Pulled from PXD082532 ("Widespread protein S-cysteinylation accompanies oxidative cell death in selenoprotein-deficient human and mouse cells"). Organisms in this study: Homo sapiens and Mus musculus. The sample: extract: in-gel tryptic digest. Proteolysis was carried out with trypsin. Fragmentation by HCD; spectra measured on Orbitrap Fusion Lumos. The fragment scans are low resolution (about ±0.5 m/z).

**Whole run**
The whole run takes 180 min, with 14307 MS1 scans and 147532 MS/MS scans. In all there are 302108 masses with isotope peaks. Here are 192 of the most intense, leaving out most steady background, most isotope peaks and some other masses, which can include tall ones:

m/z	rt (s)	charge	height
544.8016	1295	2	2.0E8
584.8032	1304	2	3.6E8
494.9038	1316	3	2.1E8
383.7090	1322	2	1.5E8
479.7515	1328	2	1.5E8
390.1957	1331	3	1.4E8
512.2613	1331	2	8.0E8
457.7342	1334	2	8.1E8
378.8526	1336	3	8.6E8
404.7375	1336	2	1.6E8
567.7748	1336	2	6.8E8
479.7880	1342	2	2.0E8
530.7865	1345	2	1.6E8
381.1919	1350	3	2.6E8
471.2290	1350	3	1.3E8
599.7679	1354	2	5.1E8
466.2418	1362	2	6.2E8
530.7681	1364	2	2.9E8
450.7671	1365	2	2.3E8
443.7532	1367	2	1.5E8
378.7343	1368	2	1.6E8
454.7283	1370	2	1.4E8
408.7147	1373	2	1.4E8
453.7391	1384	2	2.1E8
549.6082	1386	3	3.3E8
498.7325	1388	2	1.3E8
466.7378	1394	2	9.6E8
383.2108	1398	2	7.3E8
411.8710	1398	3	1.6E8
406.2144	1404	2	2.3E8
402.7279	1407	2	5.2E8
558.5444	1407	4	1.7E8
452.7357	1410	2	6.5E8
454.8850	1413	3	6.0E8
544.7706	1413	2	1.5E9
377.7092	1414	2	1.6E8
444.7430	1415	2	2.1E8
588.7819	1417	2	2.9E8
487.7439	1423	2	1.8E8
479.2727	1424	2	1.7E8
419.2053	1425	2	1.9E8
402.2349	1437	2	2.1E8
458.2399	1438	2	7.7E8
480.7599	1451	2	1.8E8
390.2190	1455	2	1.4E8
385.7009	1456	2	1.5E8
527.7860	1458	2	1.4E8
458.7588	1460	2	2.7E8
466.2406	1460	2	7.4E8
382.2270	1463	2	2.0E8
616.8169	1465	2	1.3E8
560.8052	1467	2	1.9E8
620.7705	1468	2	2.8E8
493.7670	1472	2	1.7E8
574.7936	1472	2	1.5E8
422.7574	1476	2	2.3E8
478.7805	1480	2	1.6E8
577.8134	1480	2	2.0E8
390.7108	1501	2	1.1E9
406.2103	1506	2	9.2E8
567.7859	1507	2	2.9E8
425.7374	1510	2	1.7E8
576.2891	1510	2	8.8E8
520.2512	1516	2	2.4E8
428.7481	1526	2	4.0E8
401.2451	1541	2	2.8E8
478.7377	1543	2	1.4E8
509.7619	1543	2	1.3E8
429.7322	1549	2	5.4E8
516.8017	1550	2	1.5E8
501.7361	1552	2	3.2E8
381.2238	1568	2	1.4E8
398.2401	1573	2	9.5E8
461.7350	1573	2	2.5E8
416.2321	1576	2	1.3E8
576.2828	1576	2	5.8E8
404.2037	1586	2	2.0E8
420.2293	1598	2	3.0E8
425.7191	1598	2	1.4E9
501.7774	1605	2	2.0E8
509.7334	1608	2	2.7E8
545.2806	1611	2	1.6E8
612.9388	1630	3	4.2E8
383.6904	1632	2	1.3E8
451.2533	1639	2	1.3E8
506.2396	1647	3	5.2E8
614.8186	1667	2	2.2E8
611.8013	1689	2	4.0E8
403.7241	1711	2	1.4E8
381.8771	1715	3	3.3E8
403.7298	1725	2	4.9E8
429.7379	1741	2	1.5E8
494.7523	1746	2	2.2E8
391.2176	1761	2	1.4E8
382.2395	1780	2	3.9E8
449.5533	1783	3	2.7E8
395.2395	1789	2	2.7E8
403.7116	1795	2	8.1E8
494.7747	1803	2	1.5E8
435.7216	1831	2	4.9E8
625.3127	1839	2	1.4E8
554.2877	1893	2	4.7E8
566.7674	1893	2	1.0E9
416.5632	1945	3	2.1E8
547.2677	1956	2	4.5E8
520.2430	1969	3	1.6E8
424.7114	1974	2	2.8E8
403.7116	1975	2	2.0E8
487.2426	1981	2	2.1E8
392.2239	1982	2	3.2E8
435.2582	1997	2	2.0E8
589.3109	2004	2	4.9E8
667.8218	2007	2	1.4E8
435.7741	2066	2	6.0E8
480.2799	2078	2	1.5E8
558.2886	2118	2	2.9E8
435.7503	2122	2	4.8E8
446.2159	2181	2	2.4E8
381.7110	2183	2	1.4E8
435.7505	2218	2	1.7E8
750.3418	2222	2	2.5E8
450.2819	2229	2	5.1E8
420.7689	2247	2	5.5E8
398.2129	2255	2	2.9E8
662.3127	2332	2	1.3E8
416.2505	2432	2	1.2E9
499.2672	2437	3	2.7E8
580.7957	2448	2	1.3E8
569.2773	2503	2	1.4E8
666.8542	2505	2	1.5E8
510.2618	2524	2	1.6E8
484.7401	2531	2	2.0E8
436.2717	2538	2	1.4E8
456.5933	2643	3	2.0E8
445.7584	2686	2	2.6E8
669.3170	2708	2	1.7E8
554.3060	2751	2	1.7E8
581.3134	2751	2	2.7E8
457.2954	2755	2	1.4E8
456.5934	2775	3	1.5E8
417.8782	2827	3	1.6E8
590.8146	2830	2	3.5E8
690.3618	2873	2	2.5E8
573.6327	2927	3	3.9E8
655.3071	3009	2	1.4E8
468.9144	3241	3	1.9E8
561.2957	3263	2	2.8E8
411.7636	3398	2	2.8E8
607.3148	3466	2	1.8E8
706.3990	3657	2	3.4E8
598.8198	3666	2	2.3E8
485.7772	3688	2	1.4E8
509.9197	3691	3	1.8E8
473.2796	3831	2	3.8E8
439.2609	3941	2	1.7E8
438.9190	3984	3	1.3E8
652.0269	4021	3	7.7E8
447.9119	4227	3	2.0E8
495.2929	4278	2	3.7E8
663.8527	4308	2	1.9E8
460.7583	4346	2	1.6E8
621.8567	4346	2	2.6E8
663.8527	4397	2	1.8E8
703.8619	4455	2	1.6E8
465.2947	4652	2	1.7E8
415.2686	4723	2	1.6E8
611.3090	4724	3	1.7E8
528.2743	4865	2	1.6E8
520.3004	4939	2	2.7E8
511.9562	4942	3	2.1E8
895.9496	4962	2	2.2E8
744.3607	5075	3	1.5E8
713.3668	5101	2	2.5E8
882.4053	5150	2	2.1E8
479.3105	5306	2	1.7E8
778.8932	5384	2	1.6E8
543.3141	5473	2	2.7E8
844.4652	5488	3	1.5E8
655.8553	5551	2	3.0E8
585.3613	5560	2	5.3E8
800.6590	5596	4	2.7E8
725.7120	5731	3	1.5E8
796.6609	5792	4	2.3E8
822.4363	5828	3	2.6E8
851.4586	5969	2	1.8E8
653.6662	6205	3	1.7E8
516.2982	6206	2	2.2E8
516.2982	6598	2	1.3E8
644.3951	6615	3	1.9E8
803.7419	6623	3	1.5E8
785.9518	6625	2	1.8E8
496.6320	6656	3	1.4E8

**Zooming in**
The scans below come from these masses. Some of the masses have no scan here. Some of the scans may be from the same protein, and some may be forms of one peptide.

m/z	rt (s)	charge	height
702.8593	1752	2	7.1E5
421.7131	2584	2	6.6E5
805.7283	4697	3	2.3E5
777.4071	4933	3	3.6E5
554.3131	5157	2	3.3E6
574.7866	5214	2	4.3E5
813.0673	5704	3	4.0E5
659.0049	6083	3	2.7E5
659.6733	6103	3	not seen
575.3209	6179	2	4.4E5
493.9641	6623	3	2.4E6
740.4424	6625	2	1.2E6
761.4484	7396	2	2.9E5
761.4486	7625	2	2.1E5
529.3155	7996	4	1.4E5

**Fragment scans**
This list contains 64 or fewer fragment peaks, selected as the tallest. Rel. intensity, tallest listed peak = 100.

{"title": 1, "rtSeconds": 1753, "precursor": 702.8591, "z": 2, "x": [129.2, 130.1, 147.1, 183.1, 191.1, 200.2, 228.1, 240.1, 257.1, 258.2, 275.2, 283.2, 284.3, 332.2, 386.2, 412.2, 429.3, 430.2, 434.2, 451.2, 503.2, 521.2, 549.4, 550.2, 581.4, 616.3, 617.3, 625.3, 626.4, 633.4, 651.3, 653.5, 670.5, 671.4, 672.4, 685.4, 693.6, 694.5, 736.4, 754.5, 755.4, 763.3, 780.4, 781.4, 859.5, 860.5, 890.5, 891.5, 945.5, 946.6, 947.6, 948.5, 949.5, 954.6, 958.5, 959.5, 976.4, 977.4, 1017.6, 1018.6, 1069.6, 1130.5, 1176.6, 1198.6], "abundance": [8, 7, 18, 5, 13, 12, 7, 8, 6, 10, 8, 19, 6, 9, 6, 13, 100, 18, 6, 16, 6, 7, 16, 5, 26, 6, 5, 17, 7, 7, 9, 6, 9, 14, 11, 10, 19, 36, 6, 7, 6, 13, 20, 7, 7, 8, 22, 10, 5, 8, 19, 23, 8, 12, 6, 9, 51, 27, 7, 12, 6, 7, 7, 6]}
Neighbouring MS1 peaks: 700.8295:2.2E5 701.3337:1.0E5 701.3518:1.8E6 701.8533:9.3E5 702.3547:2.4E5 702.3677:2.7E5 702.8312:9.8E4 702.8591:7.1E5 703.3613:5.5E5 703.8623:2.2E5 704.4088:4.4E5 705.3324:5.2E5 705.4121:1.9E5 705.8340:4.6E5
Proposed peptide: KGQDSIEPVPGQK and a sodium ion in place of a proton (+21.982 Da), position not fixed by the fragments
ID confidence: 90%
Also possible: none
From: Translation initiation factor eIF2B subunit gamma (EIF2B3, Q9NR50, Homo sapiens)
Matched peaks:
- y4, 429.3
- b9, 976.4
- b9+i, 977.4
- a9, 948.5
- b7, 780.4
- y1, 147.1
- y4+i, 430.2
- y6, 625.3
- b4, 451.2
- b7-NH3, 763.3
- y4-NH3, 412.2
- y9, 954.6
- y2-NH3, 258.2
- y3, 332.2
- b9-NH3, 959.5
- b6, 651.3
- y1-H2O, 129.2
- y2, 275.2
- b8-NH3, 860.5
- y7, 754.5
- y6+i, 626.4
- b5-NH3, 521.2
- b11, 1130.5
- b7+i, 781.4
- b6-H2O, 633.4
- b8-H2O, 859.5
- y2-H2O, 257.1
- b9-H2O, 958.5
- y7-H2O, 736.4

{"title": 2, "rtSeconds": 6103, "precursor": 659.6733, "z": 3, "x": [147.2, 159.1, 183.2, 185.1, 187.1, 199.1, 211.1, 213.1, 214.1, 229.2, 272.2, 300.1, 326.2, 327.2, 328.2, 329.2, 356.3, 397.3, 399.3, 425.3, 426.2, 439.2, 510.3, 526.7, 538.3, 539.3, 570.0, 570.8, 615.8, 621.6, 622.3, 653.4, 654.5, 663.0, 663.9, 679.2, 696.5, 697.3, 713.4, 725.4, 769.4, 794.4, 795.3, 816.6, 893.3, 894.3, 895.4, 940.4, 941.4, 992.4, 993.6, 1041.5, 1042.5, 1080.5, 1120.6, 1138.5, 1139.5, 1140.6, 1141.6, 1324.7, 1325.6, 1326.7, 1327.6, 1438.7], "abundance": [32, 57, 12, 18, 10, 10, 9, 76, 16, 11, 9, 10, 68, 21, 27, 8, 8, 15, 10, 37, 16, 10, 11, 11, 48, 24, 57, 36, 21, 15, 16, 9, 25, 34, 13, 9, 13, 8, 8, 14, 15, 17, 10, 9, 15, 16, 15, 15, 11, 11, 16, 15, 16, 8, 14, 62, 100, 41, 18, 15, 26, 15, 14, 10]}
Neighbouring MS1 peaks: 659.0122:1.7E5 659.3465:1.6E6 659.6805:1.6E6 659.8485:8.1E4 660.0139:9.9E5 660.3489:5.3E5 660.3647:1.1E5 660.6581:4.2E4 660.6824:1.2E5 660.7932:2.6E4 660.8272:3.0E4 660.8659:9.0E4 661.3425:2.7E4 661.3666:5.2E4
Proposed peptide: IPDIVLWPTC[+125.0477]HDDVVK with an M+2 precursor
ID confidence: 99%
Also possible: none
From: Alkyldihydroxyacetonephosphate synthase, peroxisomal (AGPS, O00116, Homo sapiens)
Matched peaks:
- b3, 326.2
- y9, 1138.5
- immonium W, 159.1
- y9^2, 570.0
- b5, 538.3
- y10^2, 663.0
- y1, 147.2
- y3-NH3, 328.2
- y10, 1324.7
- y15^3, 621.6
- y8, 1041.5
- y7, 940.4
- a2, 183.2
- y7+i, 941.4
- y2-NH3, 229.2
- b4, 439.2
- b2, 211.1
- p-H2O^3, 653.4

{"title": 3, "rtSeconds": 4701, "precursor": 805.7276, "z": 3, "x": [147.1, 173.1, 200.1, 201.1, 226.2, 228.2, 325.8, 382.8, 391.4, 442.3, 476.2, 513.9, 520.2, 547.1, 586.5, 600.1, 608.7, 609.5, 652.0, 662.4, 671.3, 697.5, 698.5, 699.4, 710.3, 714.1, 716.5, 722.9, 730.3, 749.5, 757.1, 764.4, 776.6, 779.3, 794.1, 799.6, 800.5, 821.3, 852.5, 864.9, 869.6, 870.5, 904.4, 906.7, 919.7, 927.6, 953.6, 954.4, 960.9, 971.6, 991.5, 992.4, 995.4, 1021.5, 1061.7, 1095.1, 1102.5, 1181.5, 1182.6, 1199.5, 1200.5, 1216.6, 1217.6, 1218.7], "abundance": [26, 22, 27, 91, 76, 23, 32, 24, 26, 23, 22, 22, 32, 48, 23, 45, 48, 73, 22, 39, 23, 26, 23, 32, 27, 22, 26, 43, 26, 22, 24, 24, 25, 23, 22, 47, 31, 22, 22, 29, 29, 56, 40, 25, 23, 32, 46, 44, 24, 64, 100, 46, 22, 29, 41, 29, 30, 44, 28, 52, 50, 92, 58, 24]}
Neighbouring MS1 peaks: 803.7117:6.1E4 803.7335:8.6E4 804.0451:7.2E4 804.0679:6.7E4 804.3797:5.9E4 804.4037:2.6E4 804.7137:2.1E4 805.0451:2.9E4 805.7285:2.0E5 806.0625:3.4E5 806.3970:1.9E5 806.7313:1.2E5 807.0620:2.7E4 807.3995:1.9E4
Proposed peptide: DKGGINLTATC[+125.0477]PQSELDAETVK
ID confidence: 99%
Also possible: none
From: Developmentally-regulated GTP-binding protein 1 (DRG1, Q9Y295, Homo sapiens)
Matched peaks:
- y9, 991.5
- y11, 1216.6
- b10, 971.6
- y11+i, 1217.6
- b9, 870.5
- b11, 1199.5
- y5, 547.1
- y11^2, 608.7
- b8, 799.6
- y9+i, 992.4
- b11^2, 600.1
- y12^2, 722.9
- y8, 904.4
- y6, 662.4
- b8+i, 800.5
- y1, 147.1
- y13-H2O^2, 764.4
- y2-H2O, 228.2
- b15^2, 821.3
- b9-H2O, 852.5
- y4, 476.2

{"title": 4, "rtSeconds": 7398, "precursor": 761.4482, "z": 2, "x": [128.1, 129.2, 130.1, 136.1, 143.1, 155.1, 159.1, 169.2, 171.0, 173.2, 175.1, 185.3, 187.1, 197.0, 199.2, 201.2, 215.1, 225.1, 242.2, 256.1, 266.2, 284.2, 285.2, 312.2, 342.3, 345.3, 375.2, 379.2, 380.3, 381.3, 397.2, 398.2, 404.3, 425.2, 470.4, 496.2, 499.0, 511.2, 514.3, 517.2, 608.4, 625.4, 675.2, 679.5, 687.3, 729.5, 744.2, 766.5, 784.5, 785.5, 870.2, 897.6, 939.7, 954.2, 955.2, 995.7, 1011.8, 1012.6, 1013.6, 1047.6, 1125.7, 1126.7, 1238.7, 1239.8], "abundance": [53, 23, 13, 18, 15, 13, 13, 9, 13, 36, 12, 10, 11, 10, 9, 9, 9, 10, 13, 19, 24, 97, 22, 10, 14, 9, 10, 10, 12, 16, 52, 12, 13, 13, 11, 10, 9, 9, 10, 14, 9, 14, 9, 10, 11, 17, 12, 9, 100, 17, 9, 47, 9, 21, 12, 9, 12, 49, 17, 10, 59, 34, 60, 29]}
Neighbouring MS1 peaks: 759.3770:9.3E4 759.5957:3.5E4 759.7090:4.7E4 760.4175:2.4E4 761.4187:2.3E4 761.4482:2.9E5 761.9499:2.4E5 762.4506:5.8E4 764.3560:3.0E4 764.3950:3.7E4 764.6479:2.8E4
Proposed peptide: [+42.0106]-IQLLDLPGIIEGAK
ID confidence: 50%
Also possible: none
From: Developmentally-regulated GTP-binding protein 1 (DRG1, Q9Y295, Homo sapiens), if the peptide is right
Matched peaks:
- y8, 784.5
- b2, 284.2
- y12, 1238.7
- y11, 1125.7
- a1, 128.1
- b3, 397.2
- y10, 1012.6
- y9, 897.6
- y11+i, 1126.7
- y12+i, 1239.8
- b2-H2O, 266.2
- y8+i, 785.5
- y10+i, 1013.6
- y5, 517.2
- b5, 625.4
- y4, 404.3
- b3-NH3, 380.3
- b3+i, 398.2
- y7, 687.3
- b3-H2O, 379.2
- y2-NH3, 201.2

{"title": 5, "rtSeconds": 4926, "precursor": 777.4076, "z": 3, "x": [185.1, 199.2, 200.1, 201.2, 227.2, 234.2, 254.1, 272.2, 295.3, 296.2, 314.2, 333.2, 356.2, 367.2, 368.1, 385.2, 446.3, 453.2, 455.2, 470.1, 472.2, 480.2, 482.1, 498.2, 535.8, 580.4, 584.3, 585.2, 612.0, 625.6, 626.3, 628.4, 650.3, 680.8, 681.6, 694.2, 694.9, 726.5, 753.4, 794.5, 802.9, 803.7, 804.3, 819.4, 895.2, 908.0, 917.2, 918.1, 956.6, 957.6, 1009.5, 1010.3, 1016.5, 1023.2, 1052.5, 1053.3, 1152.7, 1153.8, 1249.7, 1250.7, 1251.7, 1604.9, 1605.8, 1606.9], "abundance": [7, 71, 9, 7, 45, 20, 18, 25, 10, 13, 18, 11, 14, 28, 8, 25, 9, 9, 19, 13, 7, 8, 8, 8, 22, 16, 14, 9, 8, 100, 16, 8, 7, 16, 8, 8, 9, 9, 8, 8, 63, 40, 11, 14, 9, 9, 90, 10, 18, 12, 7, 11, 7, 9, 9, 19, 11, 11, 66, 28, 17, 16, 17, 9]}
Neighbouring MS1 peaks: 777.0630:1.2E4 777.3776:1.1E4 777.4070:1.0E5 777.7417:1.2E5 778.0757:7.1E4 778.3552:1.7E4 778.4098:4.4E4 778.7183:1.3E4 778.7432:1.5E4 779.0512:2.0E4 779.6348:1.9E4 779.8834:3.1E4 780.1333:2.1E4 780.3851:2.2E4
Proposed peptide: LLSALC[+125.0477]PEEPPVHSSAQIVSK
ID confidence: 99%
Also possible: none
From: Translation initiation factor eIF2B subunit gamma (EIF2B3, Q9NR50, Homo sapiens)
Matched peaks:
- y12^2, 625.6
- y16^2, 917.2
- a2, 199.2
- y12, 1249.7
- y15^2, 802.9
- b2, 227.2
- y12+i, 1250.7
- b4-H2O, 367.2
- b4 or y11^3, 385.2
- y15^3, 535.8
- y2, 234.2
- y9, 956.6
- b3, 314.2
- y15+i, 1605.8
- y15, 1604.9
- y8, 819.4
- b3-H2O, 296.2
- y9+i, 957.6
- y3, 333.2
- y11, 1152.7
- y16-H2O^2, 908.0
- b6, 726.5
- y4, 446.3
- y19^2, 1052.5
- y16^3, 612.0
- b4-H2O+i, 368.1
- b5-H2O, 480.2
- y6-NH3, 628.4
- b5, 498.2
- y18^2, 1009.5

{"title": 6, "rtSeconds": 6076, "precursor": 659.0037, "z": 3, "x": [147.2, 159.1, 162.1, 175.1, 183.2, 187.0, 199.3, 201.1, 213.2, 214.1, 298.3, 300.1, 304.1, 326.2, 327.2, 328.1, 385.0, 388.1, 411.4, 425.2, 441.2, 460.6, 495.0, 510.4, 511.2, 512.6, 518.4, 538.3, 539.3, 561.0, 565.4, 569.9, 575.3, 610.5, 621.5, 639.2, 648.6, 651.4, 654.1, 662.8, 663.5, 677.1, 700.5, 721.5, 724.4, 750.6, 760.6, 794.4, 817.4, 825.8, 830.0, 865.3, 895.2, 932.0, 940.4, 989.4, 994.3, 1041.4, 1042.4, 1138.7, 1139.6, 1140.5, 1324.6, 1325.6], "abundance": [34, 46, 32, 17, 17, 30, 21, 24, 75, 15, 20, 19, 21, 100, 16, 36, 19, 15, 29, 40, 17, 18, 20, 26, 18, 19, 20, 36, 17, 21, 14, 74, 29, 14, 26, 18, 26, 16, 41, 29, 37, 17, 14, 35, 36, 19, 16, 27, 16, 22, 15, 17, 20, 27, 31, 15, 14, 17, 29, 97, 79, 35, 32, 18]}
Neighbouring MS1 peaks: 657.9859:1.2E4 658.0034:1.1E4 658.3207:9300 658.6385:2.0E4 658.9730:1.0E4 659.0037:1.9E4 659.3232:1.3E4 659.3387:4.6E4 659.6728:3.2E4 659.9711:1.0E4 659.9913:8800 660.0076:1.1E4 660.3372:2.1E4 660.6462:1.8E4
Proposed peptide: IPDIVLWPTC[+125.0477]HDDVVK
ID confidence: 98%
Also possible: none
From: Alkyldihydroxyacetonephosphate synthase, peroxisomal (AGPS, O00116, Homo sapiens)
Matched peaks:
- b3, 326.2
- y9, 1138.7
- y9+i, 1139.6
- y9^2, 569.9
- immonium W, 159.1
- b5, 538.3
- y1, 147.2
- y10, 1324.6
- y7, 940.4
- y10^2, 662.8
- y5, 575.3
- y15^3, 621.5
- y13^2, 825.8
- y9-H2O^2, 561.0
- b9^2, 518.4
- a3, 298.3
- y10+i, 1325.6
- a2, 183.2
- b14^2, 865.3
- b5+i, 539.3
- y8, 1041.4
- b6, 651.4

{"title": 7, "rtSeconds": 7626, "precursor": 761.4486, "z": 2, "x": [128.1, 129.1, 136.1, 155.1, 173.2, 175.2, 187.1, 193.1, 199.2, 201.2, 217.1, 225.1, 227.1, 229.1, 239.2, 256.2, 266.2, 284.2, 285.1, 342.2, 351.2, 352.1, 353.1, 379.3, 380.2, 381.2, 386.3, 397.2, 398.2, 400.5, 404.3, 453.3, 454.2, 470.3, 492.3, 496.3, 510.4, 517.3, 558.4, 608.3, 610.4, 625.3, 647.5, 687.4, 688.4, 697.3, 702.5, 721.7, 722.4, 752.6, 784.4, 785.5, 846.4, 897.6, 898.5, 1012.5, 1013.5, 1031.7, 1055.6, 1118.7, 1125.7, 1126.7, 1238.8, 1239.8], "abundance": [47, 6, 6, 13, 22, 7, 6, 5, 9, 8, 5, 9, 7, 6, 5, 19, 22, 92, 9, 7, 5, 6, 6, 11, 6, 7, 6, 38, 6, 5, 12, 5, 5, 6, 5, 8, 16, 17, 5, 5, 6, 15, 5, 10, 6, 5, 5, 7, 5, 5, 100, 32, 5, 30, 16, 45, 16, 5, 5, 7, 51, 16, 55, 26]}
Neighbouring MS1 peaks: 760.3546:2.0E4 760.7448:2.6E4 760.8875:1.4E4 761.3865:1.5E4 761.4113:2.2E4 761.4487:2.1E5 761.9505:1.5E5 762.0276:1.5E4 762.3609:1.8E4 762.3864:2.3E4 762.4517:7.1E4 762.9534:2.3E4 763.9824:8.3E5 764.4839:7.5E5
Proposed peptide: [+42.0106]-IQLLDLPGIIEGAK
ID confidence: 50%
Also possible: none
From: Developmentally-regulated GTP-binding protein 1 (DRG1, Q9Y295, Homo sapiens), if the peptide is right
Matched peaks:
- y8, 784.4
- b2, 284.2
- y12, 1238.8
- y11, 1125.7
- a1, 128.1
- y10, 1012.5
- b3, 397.2
- y8+i, 785.5
- y9, 897.6
- y12+i, 1239.8
- b2-H2O, 266.2
- a2, 256.2
- y5, 517.3
- y11+i, 1126.7
- b4, 510.4
- y9+i, 898.5
- y10+i, 1013.5
- b5, 625.3
- y4, 404.3
- b3-H2O, 379.3
- y7, 687.4
- y2-NH3, 201.2
- b10, 1118.7
- y4-H2O, 386.3
- b3+i, 398.2
- y7+i, 688.4
- p-H2O^2, 752.6
- b4-H2O, 492.3
- b5-NH3, 608.3

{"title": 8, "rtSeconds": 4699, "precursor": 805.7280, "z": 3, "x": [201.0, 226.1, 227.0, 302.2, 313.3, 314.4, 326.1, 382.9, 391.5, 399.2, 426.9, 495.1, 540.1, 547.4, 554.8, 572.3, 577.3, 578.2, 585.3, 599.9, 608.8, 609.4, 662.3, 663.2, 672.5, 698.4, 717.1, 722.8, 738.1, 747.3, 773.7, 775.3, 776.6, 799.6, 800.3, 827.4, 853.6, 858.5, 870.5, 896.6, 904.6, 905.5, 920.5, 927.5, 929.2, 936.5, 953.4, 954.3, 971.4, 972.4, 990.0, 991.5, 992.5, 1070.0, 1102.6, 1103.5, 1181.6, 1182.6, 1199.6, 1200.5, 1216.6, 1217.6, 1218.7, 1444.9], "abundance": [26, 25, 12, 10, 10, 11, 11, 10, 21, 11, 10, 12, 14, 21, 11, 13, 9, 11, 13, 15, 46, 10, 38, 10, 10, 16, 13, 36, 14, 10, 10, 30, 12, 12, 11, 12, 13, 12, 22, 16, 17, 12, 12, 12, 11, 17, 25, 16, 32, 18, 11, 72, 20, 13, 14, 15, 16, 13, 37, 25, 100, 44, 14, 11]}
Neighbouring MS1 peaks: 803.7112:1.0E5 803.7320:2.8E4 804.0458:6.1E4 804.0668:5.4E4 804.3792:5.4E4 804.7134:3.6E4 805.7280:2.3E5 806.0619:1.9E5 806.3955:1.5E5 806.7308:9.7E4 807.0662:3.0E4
The same precursor as scan 3 and at about the same time. The peaks in common include scan 3's b11, y5, y6, y8, y9, y11, y11^2 and y12^2.
Proposed peptide: DKGGINLTATC[+125.0477]PQSELDAETVK
ID confidence: 99%
Also possible: none
From: Developmentally-regulated GTP-binding protein 1 (DRG1, Q9Y295, Homo sapiens)
Matched peaks:
- y11, 1216.6
- y9, 991.5
- y11^2, 608.8
- y11+i, 1217.6
- y6, 662.3
- b11, 1199.6
- y12^2, 722.8
- b10, 971.4
- y7, 775.3
- b11+i, 1200.5
- b2-H2O, 226.1
- b9, 870.5
- y5, 547.4
- y9+i, 992.5
- b10+i, 972.4
- y8, 904.6
- b7, 698.4
- b11-H2O, 1181.6
- y10-NH3, 1102.6
- b11-H2O+i, 1182.6
- b6, 585.3
- y8+i, 905.5
- y13^2, 773.7
- y6+i, 663.2

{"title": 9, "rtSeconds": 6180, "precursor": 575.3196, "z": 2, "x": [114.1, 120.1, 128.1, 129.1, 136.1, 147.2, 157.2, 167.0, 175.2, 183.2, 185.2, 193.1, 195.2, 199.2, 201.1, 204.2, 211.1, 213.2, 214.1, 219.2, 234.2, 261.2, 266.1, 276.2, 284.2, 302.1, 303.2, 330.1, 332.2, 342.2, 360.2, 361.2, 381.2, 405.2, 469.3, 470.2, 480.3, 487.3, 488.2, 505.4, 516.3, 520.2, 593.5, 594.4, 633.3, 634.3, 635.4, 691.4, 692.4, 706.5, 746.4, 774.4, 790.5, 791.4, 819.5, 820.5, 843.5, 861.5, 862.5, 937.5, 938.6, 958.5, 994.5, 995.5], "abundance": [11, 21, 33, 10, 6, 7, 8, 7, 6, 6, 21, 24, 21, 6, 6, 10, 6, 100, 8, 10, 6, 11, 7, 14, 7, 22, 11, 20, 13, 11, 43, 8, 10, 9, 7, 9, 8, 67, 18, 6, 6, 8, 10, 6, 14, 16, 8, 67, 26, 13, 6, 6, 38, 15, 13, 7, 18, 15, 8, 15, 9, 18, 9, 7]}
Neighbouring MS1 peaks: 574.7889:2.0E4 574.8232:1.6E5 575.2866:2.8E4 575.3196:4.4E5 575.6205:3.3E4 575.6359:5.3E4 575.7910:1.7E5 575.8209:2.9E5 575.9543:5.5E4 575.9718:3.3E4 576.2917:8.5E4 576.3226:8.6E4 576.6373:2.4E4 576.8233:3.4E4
Proposed peptide: [+42.0106]-IGFVGFPSVGK
ID confidence: 85%
Also possible: none
From: Developmentally-regulated GTP-binding protein 1 (DRG1, Q9Y295, Homo sapiens)
Matched peaks:
- b2, 213.2
- y7, 691.4
- y5, 487.3
- b3, 360.2
- y8, 790.5
- a1, 128.1
- y7+i, 692.4
- immonium F, 120.1
- a2, 185.2
- b2-H2O, 195.2
- y5+i, 488.2
- y6, 634.3
- y8+i, 791.4
- y9, 937.5
- a3, 332.2
- y3, 303.2
- b3-H2O, 342.2
- y2, 204.2
- y10, 994.5
- y9+i, 938.6
- y5-NH3, 470.2
- y6+i, 635.4
- b3+i, 361.2
- y10+i, 995.5
- y1, 147.2
- b5, 516.3

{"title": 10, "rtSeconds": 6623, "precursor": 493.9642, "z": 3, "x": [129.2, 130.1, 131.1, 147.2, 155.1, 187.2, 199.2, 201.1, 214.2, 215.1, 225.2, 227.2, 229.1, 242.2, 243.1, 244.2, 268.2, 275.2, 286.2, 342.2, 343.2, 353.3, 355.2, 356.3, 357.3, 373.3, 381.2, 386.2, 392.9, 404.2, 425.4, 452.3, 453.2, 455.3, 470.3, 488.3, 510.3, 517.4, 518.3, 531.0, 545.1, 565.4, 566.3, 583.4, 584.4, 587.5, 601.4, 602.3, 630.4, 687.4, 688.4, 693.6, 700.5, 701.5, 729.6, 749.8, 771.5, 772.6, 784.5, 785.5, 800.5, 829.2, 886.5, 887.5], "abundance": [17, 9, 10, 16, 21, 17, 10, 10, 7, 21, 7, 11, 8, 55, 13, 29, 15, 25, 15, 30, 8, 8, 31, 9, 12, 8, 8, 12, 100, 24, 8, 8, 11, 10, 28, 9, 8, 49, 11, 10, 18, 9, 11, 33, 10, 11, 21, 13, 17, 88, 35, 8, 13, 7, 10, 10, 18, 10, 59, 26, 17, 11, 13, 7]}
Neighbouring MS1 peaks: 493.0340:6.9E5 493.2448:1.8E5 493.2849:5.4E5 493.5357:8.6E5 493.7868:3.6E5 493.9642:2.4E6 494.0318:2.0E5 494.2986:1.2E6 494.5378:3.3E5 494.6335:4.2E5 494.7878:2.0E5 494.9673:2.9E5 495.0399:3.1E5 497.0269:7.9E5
Proposed peptide: IQLLDLPGIIEGAK
ID confidence: 98%
Also possible: none
From: Developmentally-regulated GTP-binding protein 1 (DRG1, Q9Y295, Homo sapiens)
Matched peaks:
- y8^2, 392.9
- y7, 687.4
- y8, 784.5
- b2, 242.2
- y5, 517.4
- y7+i, 688.4
- b5, 583.4
- b3, 355.2
- y8+i, 785.5
- y3, 275.2
- y4, 404.2
- y1-H2O, 129.2
- y6, 630.4
- y1, 147.2
- y4-H2O, 386.2
- b5-NH3, 566.3
- y5+i, 518.3
- b5+i, 584.4
- y2-NH3, 201.1
- p-H2O^3, 488.3
- b3+i, 356.3
- b5-H2O, 565.4
- b2-NH3, 225.2
- a2, 214.2

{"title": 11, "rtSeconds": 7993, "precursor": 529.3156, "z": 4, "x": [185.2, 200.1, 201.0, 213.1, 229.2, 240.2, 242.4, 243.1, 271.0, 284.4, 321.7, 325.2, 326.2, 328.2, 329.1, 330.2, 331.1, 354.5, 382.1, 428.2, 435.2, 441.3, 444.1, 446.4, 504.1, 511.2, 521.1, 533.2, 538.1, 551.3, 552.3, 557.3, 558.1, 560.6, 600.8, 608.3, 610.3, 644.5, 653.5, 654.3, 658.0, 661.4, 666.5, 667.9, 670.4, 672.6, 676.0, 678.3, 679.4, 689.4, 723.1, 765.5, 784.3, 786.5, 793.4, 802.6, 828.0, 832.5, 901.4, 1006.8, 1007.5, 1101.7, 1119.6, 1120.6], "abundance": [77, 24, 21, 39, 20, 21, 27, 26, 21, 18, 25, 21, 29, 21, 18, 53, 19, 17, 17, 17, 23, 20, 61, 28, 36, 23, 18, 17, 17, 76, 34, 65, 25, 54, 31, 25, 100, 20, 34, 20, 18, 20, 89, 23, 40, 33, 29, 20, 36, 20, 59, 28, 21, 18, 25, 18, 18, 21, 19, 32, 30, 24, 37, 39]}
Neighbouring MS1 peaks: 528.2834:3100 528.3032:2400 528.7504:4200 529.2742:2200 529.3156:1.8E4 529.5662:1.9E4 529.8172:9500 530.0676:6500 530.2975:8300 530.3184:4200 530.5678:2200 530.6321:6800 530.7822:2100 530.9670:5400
Proposed peptide: TC[+125.0477]NLILIVLDVLKPLGHK
ID confidence: 99%
Also possible: none
From: Developmentally-regulated GTP-binding protein 1 (DRG1, Q9Y295, Homo sapiens)
Matched peaks:
- y11^2, 610.3
- y12^2, 666.5
- y5, 551.3
- b4, 557.3
- b3, 444.1
- y13^2, 723.1
- y10^2, 560.6
- b2, 330.2
- b5, 670.4
- y10, 1119.6
- y6, 679.4
- y9^2, 504.1
- y5+i, 552.3
- y9, 1006.8
- y17^2, 1007.5
- b6-H2O, 765.5
- y8^2, 446.4
- b4+i, 558.1
- y2, 284.4

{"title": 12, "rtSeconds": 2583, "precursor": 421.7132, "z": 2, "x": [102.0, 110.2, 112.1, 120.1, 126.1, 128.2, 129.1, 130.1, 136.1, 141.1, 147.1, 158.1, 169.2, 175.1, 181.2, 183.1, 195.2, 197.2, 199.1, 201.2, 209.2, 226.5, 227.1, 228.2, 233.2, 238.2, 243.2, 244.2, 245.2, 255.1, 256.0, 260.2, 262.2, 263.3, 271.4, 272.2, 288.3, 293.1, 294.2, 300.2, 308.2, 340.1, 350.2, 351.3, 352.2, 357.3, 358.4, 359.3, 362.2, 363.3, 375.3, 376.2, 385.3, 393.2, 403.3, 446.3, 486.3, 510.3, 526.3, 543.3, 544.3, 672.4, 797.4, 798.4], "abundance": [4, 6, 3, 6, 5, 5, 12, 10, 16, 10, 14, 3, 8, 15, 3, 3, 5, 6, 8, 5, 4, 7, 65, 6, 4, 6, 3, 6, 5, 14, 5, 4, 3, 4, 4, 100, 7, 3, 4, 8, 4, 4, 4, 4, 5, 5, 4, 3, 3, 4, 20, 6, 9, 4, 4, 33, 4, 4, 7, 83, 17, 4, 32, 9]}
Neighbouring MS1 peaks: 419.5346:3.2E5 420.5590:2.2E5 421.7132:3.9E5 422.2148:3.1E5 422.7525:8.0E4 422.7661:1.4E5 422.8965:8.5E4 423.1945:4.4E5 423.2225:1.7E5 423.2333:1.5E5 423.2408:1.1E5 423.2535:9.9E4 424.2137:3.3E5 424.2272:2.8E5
Proposed peptide: C[+125.0477]APASIR
ID confidence: 98%
Also possible: none
From: Alkyldihydroxyacetonephosphate synthase, peroxisomal (AGPS, O00116, Homo sapiens)
Matched peaks:
- a2 or y5^2, 272.2
- y5, 543.3
- y4, 446.3
- y3, 375.3
- y5+i, 544.3
- y1, 175.1
- b2, 300.2
- y2, 288.3
- y5-NH3, 526.3
- y3+i, 376.2
- a1, 201.2
- y3-H2O, 357.3
- y1-NH3, 158.1

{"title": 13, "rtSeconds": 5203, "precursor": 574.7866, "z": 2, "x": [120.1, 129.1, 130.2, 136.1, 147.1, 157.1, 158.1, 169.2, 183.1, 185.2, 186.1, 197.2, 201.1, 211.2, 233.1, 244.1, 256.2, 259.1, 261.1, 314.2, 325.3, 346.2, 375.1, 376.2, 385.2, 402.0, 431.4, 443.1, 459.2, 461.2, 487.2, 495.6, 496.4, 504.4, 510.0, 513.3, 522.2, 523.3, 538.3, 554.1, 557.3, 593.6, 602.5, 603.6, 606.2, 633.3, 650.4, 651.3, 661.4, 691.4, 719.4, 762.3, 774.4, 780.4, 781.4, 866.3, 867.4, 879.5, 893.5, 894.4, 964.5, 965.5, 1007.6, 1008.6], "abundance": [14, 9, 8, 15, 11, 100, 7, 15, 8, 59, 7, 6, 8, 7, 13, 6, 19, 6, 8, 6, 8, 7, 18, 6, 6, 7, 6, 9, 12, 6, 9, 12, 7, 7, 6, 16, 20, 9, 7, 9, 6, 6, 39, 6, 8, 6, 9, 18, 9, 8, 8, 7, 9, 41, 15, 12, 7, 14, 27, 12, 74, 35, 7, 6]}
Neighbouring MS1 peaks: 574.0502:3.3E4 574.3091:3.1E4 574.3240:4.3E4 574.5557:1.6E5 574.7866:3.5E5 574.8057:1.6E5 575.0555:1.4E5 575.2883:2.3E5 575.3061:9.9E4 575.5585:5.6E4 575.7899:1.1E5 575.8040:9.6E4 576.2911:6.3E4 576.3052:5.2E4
Proposed peptide: ALAIEEFC[+125.0477]K
ID confidence: 99%
Also possible: none
From: Palmitoyl-protein thioesterase ABHD10, mitochondrial (ABHD10, Q9NUJ1, Homo sapiens)
Matched peaks:
- a2, 157.1
- y7, 964.5
- b2, 185.2
- y5, 780.4
- y7+i, 965.5
- y6, 893.5
- y3, 522.2
- b3, 256.2
- y2, 375.1
- y4, 651.3
- y5+i, 781.4
- immonium F, 120.1
- y6+i, 894.4
- y1, 147.1
- b7, 774.4
- y1-H2O, 129.1
- y3+i, 523.3
- y5-H2O, 762.3
- y4-H2O, 633.3
- y2+i, 376.2

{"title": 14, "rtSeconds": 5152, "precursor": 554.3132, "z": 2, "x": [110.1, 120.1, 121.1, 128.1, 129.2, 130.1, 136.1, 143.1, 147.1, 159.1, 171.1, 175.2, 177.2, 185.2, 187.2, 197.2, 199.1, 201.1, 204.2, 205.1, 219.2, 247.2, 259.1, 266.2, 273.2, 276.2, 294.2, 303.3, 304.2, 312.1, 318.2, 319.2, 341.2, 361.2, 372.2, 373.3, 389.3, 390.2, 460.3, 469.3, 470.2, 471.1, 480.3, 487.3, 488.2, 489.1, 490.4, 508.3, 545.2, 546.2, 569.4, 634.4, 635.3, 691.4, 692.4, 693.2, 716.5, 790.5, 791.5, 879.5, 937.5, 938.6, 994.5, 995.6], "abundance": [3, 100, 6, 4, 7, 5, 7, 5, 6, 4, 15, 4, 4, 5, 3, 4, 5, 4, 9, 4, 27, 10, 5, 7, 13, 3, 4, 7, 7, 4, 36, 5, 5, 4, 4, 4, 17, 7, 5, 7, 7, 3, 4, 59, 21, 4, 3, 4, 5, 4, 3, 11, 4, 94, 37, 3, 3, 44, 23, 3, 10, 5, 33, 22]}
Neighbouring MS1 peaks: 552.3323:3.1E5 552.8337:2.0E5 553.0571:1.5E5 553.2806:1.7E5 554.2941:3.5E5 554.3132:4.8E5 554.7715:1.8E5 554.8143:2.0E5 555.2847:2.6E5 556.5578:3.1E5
Relative to scan 9, the neutral mass is about 42.01 Da lighter. Recurring here: that scan's y2, y3, y5, y6, y7, y8, y9 and y10. Moved by the same mass: that scan's b2 to 171.1, b3 to 318.2.
Proposed peptide: IGFVGFPSVGK
ID confidence: 99%
Also possible: none
From: Developmentally-regulated GTP-binding protein 1 (DRG1, Q9Y295, Homo sapiens)
Matched peaks:
- immonium F, 120.1
- y7, 691.4
- y5, 487.3
- y8, 790.5
- y7+i, 692.4
- b3, 318.2
- y10, 994.5
- y8+i, 791.5
- y10+i, 995.6
- y5+i, 488.2
- a4, 389.3
- b2, 171.1
- y6, 634.4
- y9, 937.5
- y2, 204.2
- y1-H2O, 129.2
- y4, 390.2
- y5-NH3, 470.2
- y3, 303.3
- y1, 147.1
- a2, 143.1
- y9+i, 938.6
- y6+i, 635.3
- y4-H2O, 372.2
- y2-NH3, 187.2

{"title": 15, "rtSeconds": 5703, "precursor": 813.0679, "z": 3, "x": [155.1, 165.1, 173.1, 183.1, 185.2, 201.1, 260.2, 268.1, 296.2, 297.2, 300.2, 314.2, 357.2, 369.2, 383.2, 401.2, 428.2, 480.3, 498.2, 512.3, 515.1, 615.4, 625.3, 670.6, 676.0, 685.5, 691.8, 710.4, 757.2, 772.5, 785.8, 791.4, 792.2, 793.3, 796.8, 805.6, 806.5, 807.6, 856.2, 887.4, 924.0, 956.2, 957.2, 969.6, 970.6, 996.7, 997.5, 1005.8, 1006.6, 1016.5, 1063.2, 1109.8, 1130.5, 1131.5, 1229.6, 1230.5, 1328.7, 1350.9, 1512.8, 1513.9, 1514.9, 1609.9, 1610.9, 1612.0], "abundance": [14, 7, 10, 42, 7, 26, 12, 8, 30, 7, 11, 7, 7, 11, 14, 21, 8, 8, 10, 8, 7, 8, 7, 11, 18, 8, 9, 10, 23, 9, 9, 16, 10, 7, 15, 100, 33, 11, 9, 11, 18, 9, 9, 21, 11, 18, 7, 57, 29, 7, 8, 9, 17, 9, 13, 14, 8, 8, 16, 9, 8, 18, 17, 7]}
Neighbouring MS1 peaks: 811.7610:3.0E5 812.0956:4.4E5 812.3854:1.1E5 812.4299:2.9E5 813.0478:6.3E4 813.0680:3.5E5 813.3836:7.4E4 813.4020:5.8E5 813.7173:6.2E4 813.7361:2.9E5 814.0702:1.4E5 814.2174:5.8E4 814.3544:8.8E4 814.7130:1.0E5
Proposed peptide: [+42.0106]-ASLNPSDTPPSVVNEDFLHDLK
ID confidence: 85%
Also possible: none
From: Alkyldihydroxyacetonephosphate synthase, peroxisomal (AGPS, O00116, Homo sapiens)
Matched peaks:
- y14^2, 805.6
- y18^2, 1005.8
- b2-H2O, 183.1
- b3-H2O, 296.2
- b2, 201.1
- y13^2, 757.2
- y14, 1609.9
- y18-H2O^2, 996.7
- y9, 1130.5
- y14+i, 1610.9
- y13, 1512.8
- y10, 1229.6
- y2, 260.2
- y7, 887.4
- a2, 173.1
- b7-NH3, 710.4
- y13+i, 1513.9
- y15^2, 856.2
- y6, 772.5
- y9+i, 1131.5
- b4, 428.2
- y10^2, 615.4
- y11, 1328.7
- y4, 512.3
- b3, 314.2
- y3-H2O, 357.2
- y8, 1016.5
- y5, 625.3

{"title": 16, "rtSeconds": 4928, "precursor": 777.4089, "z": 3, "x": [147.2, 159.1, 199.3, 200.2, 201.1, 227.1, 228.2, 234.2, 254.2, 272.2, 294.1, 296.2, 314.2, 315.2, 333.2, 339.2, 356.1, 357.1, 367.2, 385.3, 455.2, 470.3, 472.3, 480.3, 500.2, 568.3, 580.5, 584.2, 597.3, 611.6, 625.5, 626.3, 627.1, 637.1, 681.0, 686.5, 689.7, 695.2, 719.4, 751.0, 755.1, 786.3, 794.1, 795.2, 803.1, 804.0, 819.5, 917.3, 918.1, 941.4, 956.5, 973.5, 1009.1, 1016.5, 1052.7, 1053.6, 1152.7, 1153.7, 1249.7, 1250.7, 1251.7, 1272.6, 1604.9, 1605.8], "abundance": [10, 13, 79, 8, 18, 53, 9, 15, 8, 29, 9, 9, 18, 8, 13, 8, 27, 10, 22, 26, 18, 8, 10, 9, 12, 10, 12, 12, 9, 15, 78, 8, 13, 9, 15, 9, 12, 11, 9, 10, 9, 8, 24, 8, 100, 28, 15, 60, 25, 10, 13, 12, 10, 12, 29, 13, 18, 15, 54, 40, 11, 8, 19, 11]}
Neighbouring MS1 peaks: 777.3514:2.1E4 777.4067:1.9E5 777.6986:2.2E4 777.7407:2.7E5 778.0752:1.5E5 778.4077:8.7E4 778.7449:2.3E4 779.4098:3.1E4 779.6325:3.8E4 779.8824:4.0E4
Same precursor as scan 5 and at about the same time. Recurring here: scan 5's y11, y12, y12^2, y15, y15^2, y16^2, y18^2 and y19^2.
Proposed peptide: LLSALC[+125.0477]PEEPPVHSSAQIVSK
ID confidence: 99%
Also possible: none
From: Translation initiation factor eIF2B subunit gamma (EIF2B3, Q9NR50, Homo sapiens)
Matched peaks:
- y15^2, 803.1
- a2, 199.3
- y12^2, 625.5
- y16^2, 917.3
- y12, 1249.7
- b2, 227.1
- y12+i, 1250.7
- y19^2, 1052.7
- b4, 385.3
- y15-H2O^2, 794.1
- b4-H2O, 367.2
- y15, 1604.9
- y11, 1152.7
- b3, 314.2
- y11+i, 1153.7
- y2, 234.2
- y13-H2O^2, 681.0
- y8, 819.5
- y9, 956.5
- y3, 333.2
- y17^2, 973.5
- y15+i, 1605.8
- y18^2, 1009.1
- y1, 147.2
- b5-H2O, 480.3
- b3-H2O, 296.2
- a5, 470.3

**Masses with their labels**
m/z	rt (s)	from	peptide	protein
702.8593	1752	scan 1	KGQDSIEPVPGQK, carrying a sodium ion in place of a proton (+21.982 Da) at an undetermined site	EIF2B3
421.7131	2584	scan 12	C[+125.0477]APASIR	AGPS
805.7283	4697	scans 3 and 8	DKGGINLTATC[+125.0477]PQSELDAETVK	DRG1
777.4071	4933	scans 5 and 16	LLSALC[+125.0477]PEEPPVHSSAQIVSK	EIF2B3
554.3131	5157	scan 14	IGFVGFPSVGK	DRG1
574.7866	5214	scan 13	ALAIEEFC[+125.0477]K	ABHD10
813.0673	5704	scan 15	[+42.0106]-ASLNPSDTPPSVVNEDFLHDLK	AGPS
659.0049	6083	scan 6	IPDIVLWPTC[+125.0477]HDDVVK	AGPS
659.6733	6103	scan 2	IPDIVLWPTC[+125.0477]HDDVVK with an M+2 precursor	AGPS
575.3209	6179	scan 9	[+42.0106]-IGFVGFPSVGK	DRG1
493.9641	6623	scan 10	IQLLDLPGIIEGAK	DRG1
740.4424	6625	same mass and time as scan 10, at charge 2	IQLLDLPGIIEGAK	DRG1
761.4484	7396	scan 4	[+42.0106]-IQLLDLPGIIEGAK (uncertain)	DRG1, if the peptide is right
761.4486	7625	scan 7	[+42.0106]-IQLLDLPGIIEGAK (uncertain)	DRG1, if the peptide is right
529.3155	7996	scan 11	TC[+125.0477]NLILIVLDVLKPLGHK	DRG1

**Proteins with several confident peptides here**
- Scans 1, 5 and 16: 2 peptides of Translation initiation factor eIF2B subunit gamma (EIF2B3, Q9NR50, Homo sapiens). These scans cover residues 134-146 and 329-349 of its 452 residues.
- Scans 2, 6, 12 and 15: 3 peptides of Alkyldihydroxyacetonephosphate synthase, peroxisomal (AGPS, O00116, Homo sapiens). These scans cover residues 148-169, 205-220 and 413-419 of its 658 residues.
- Scans 3, 8, 9, 10, 11 and 14: 4 peptides of Developmentally-regulated GTP-binding protein 1 (DRG1, Q9Y295, Homo sapiens). These scans cover residues 67-77, 113-126, 141-158 and 185-206 of its 367 residues. Scans 4 and 7 may belong here too.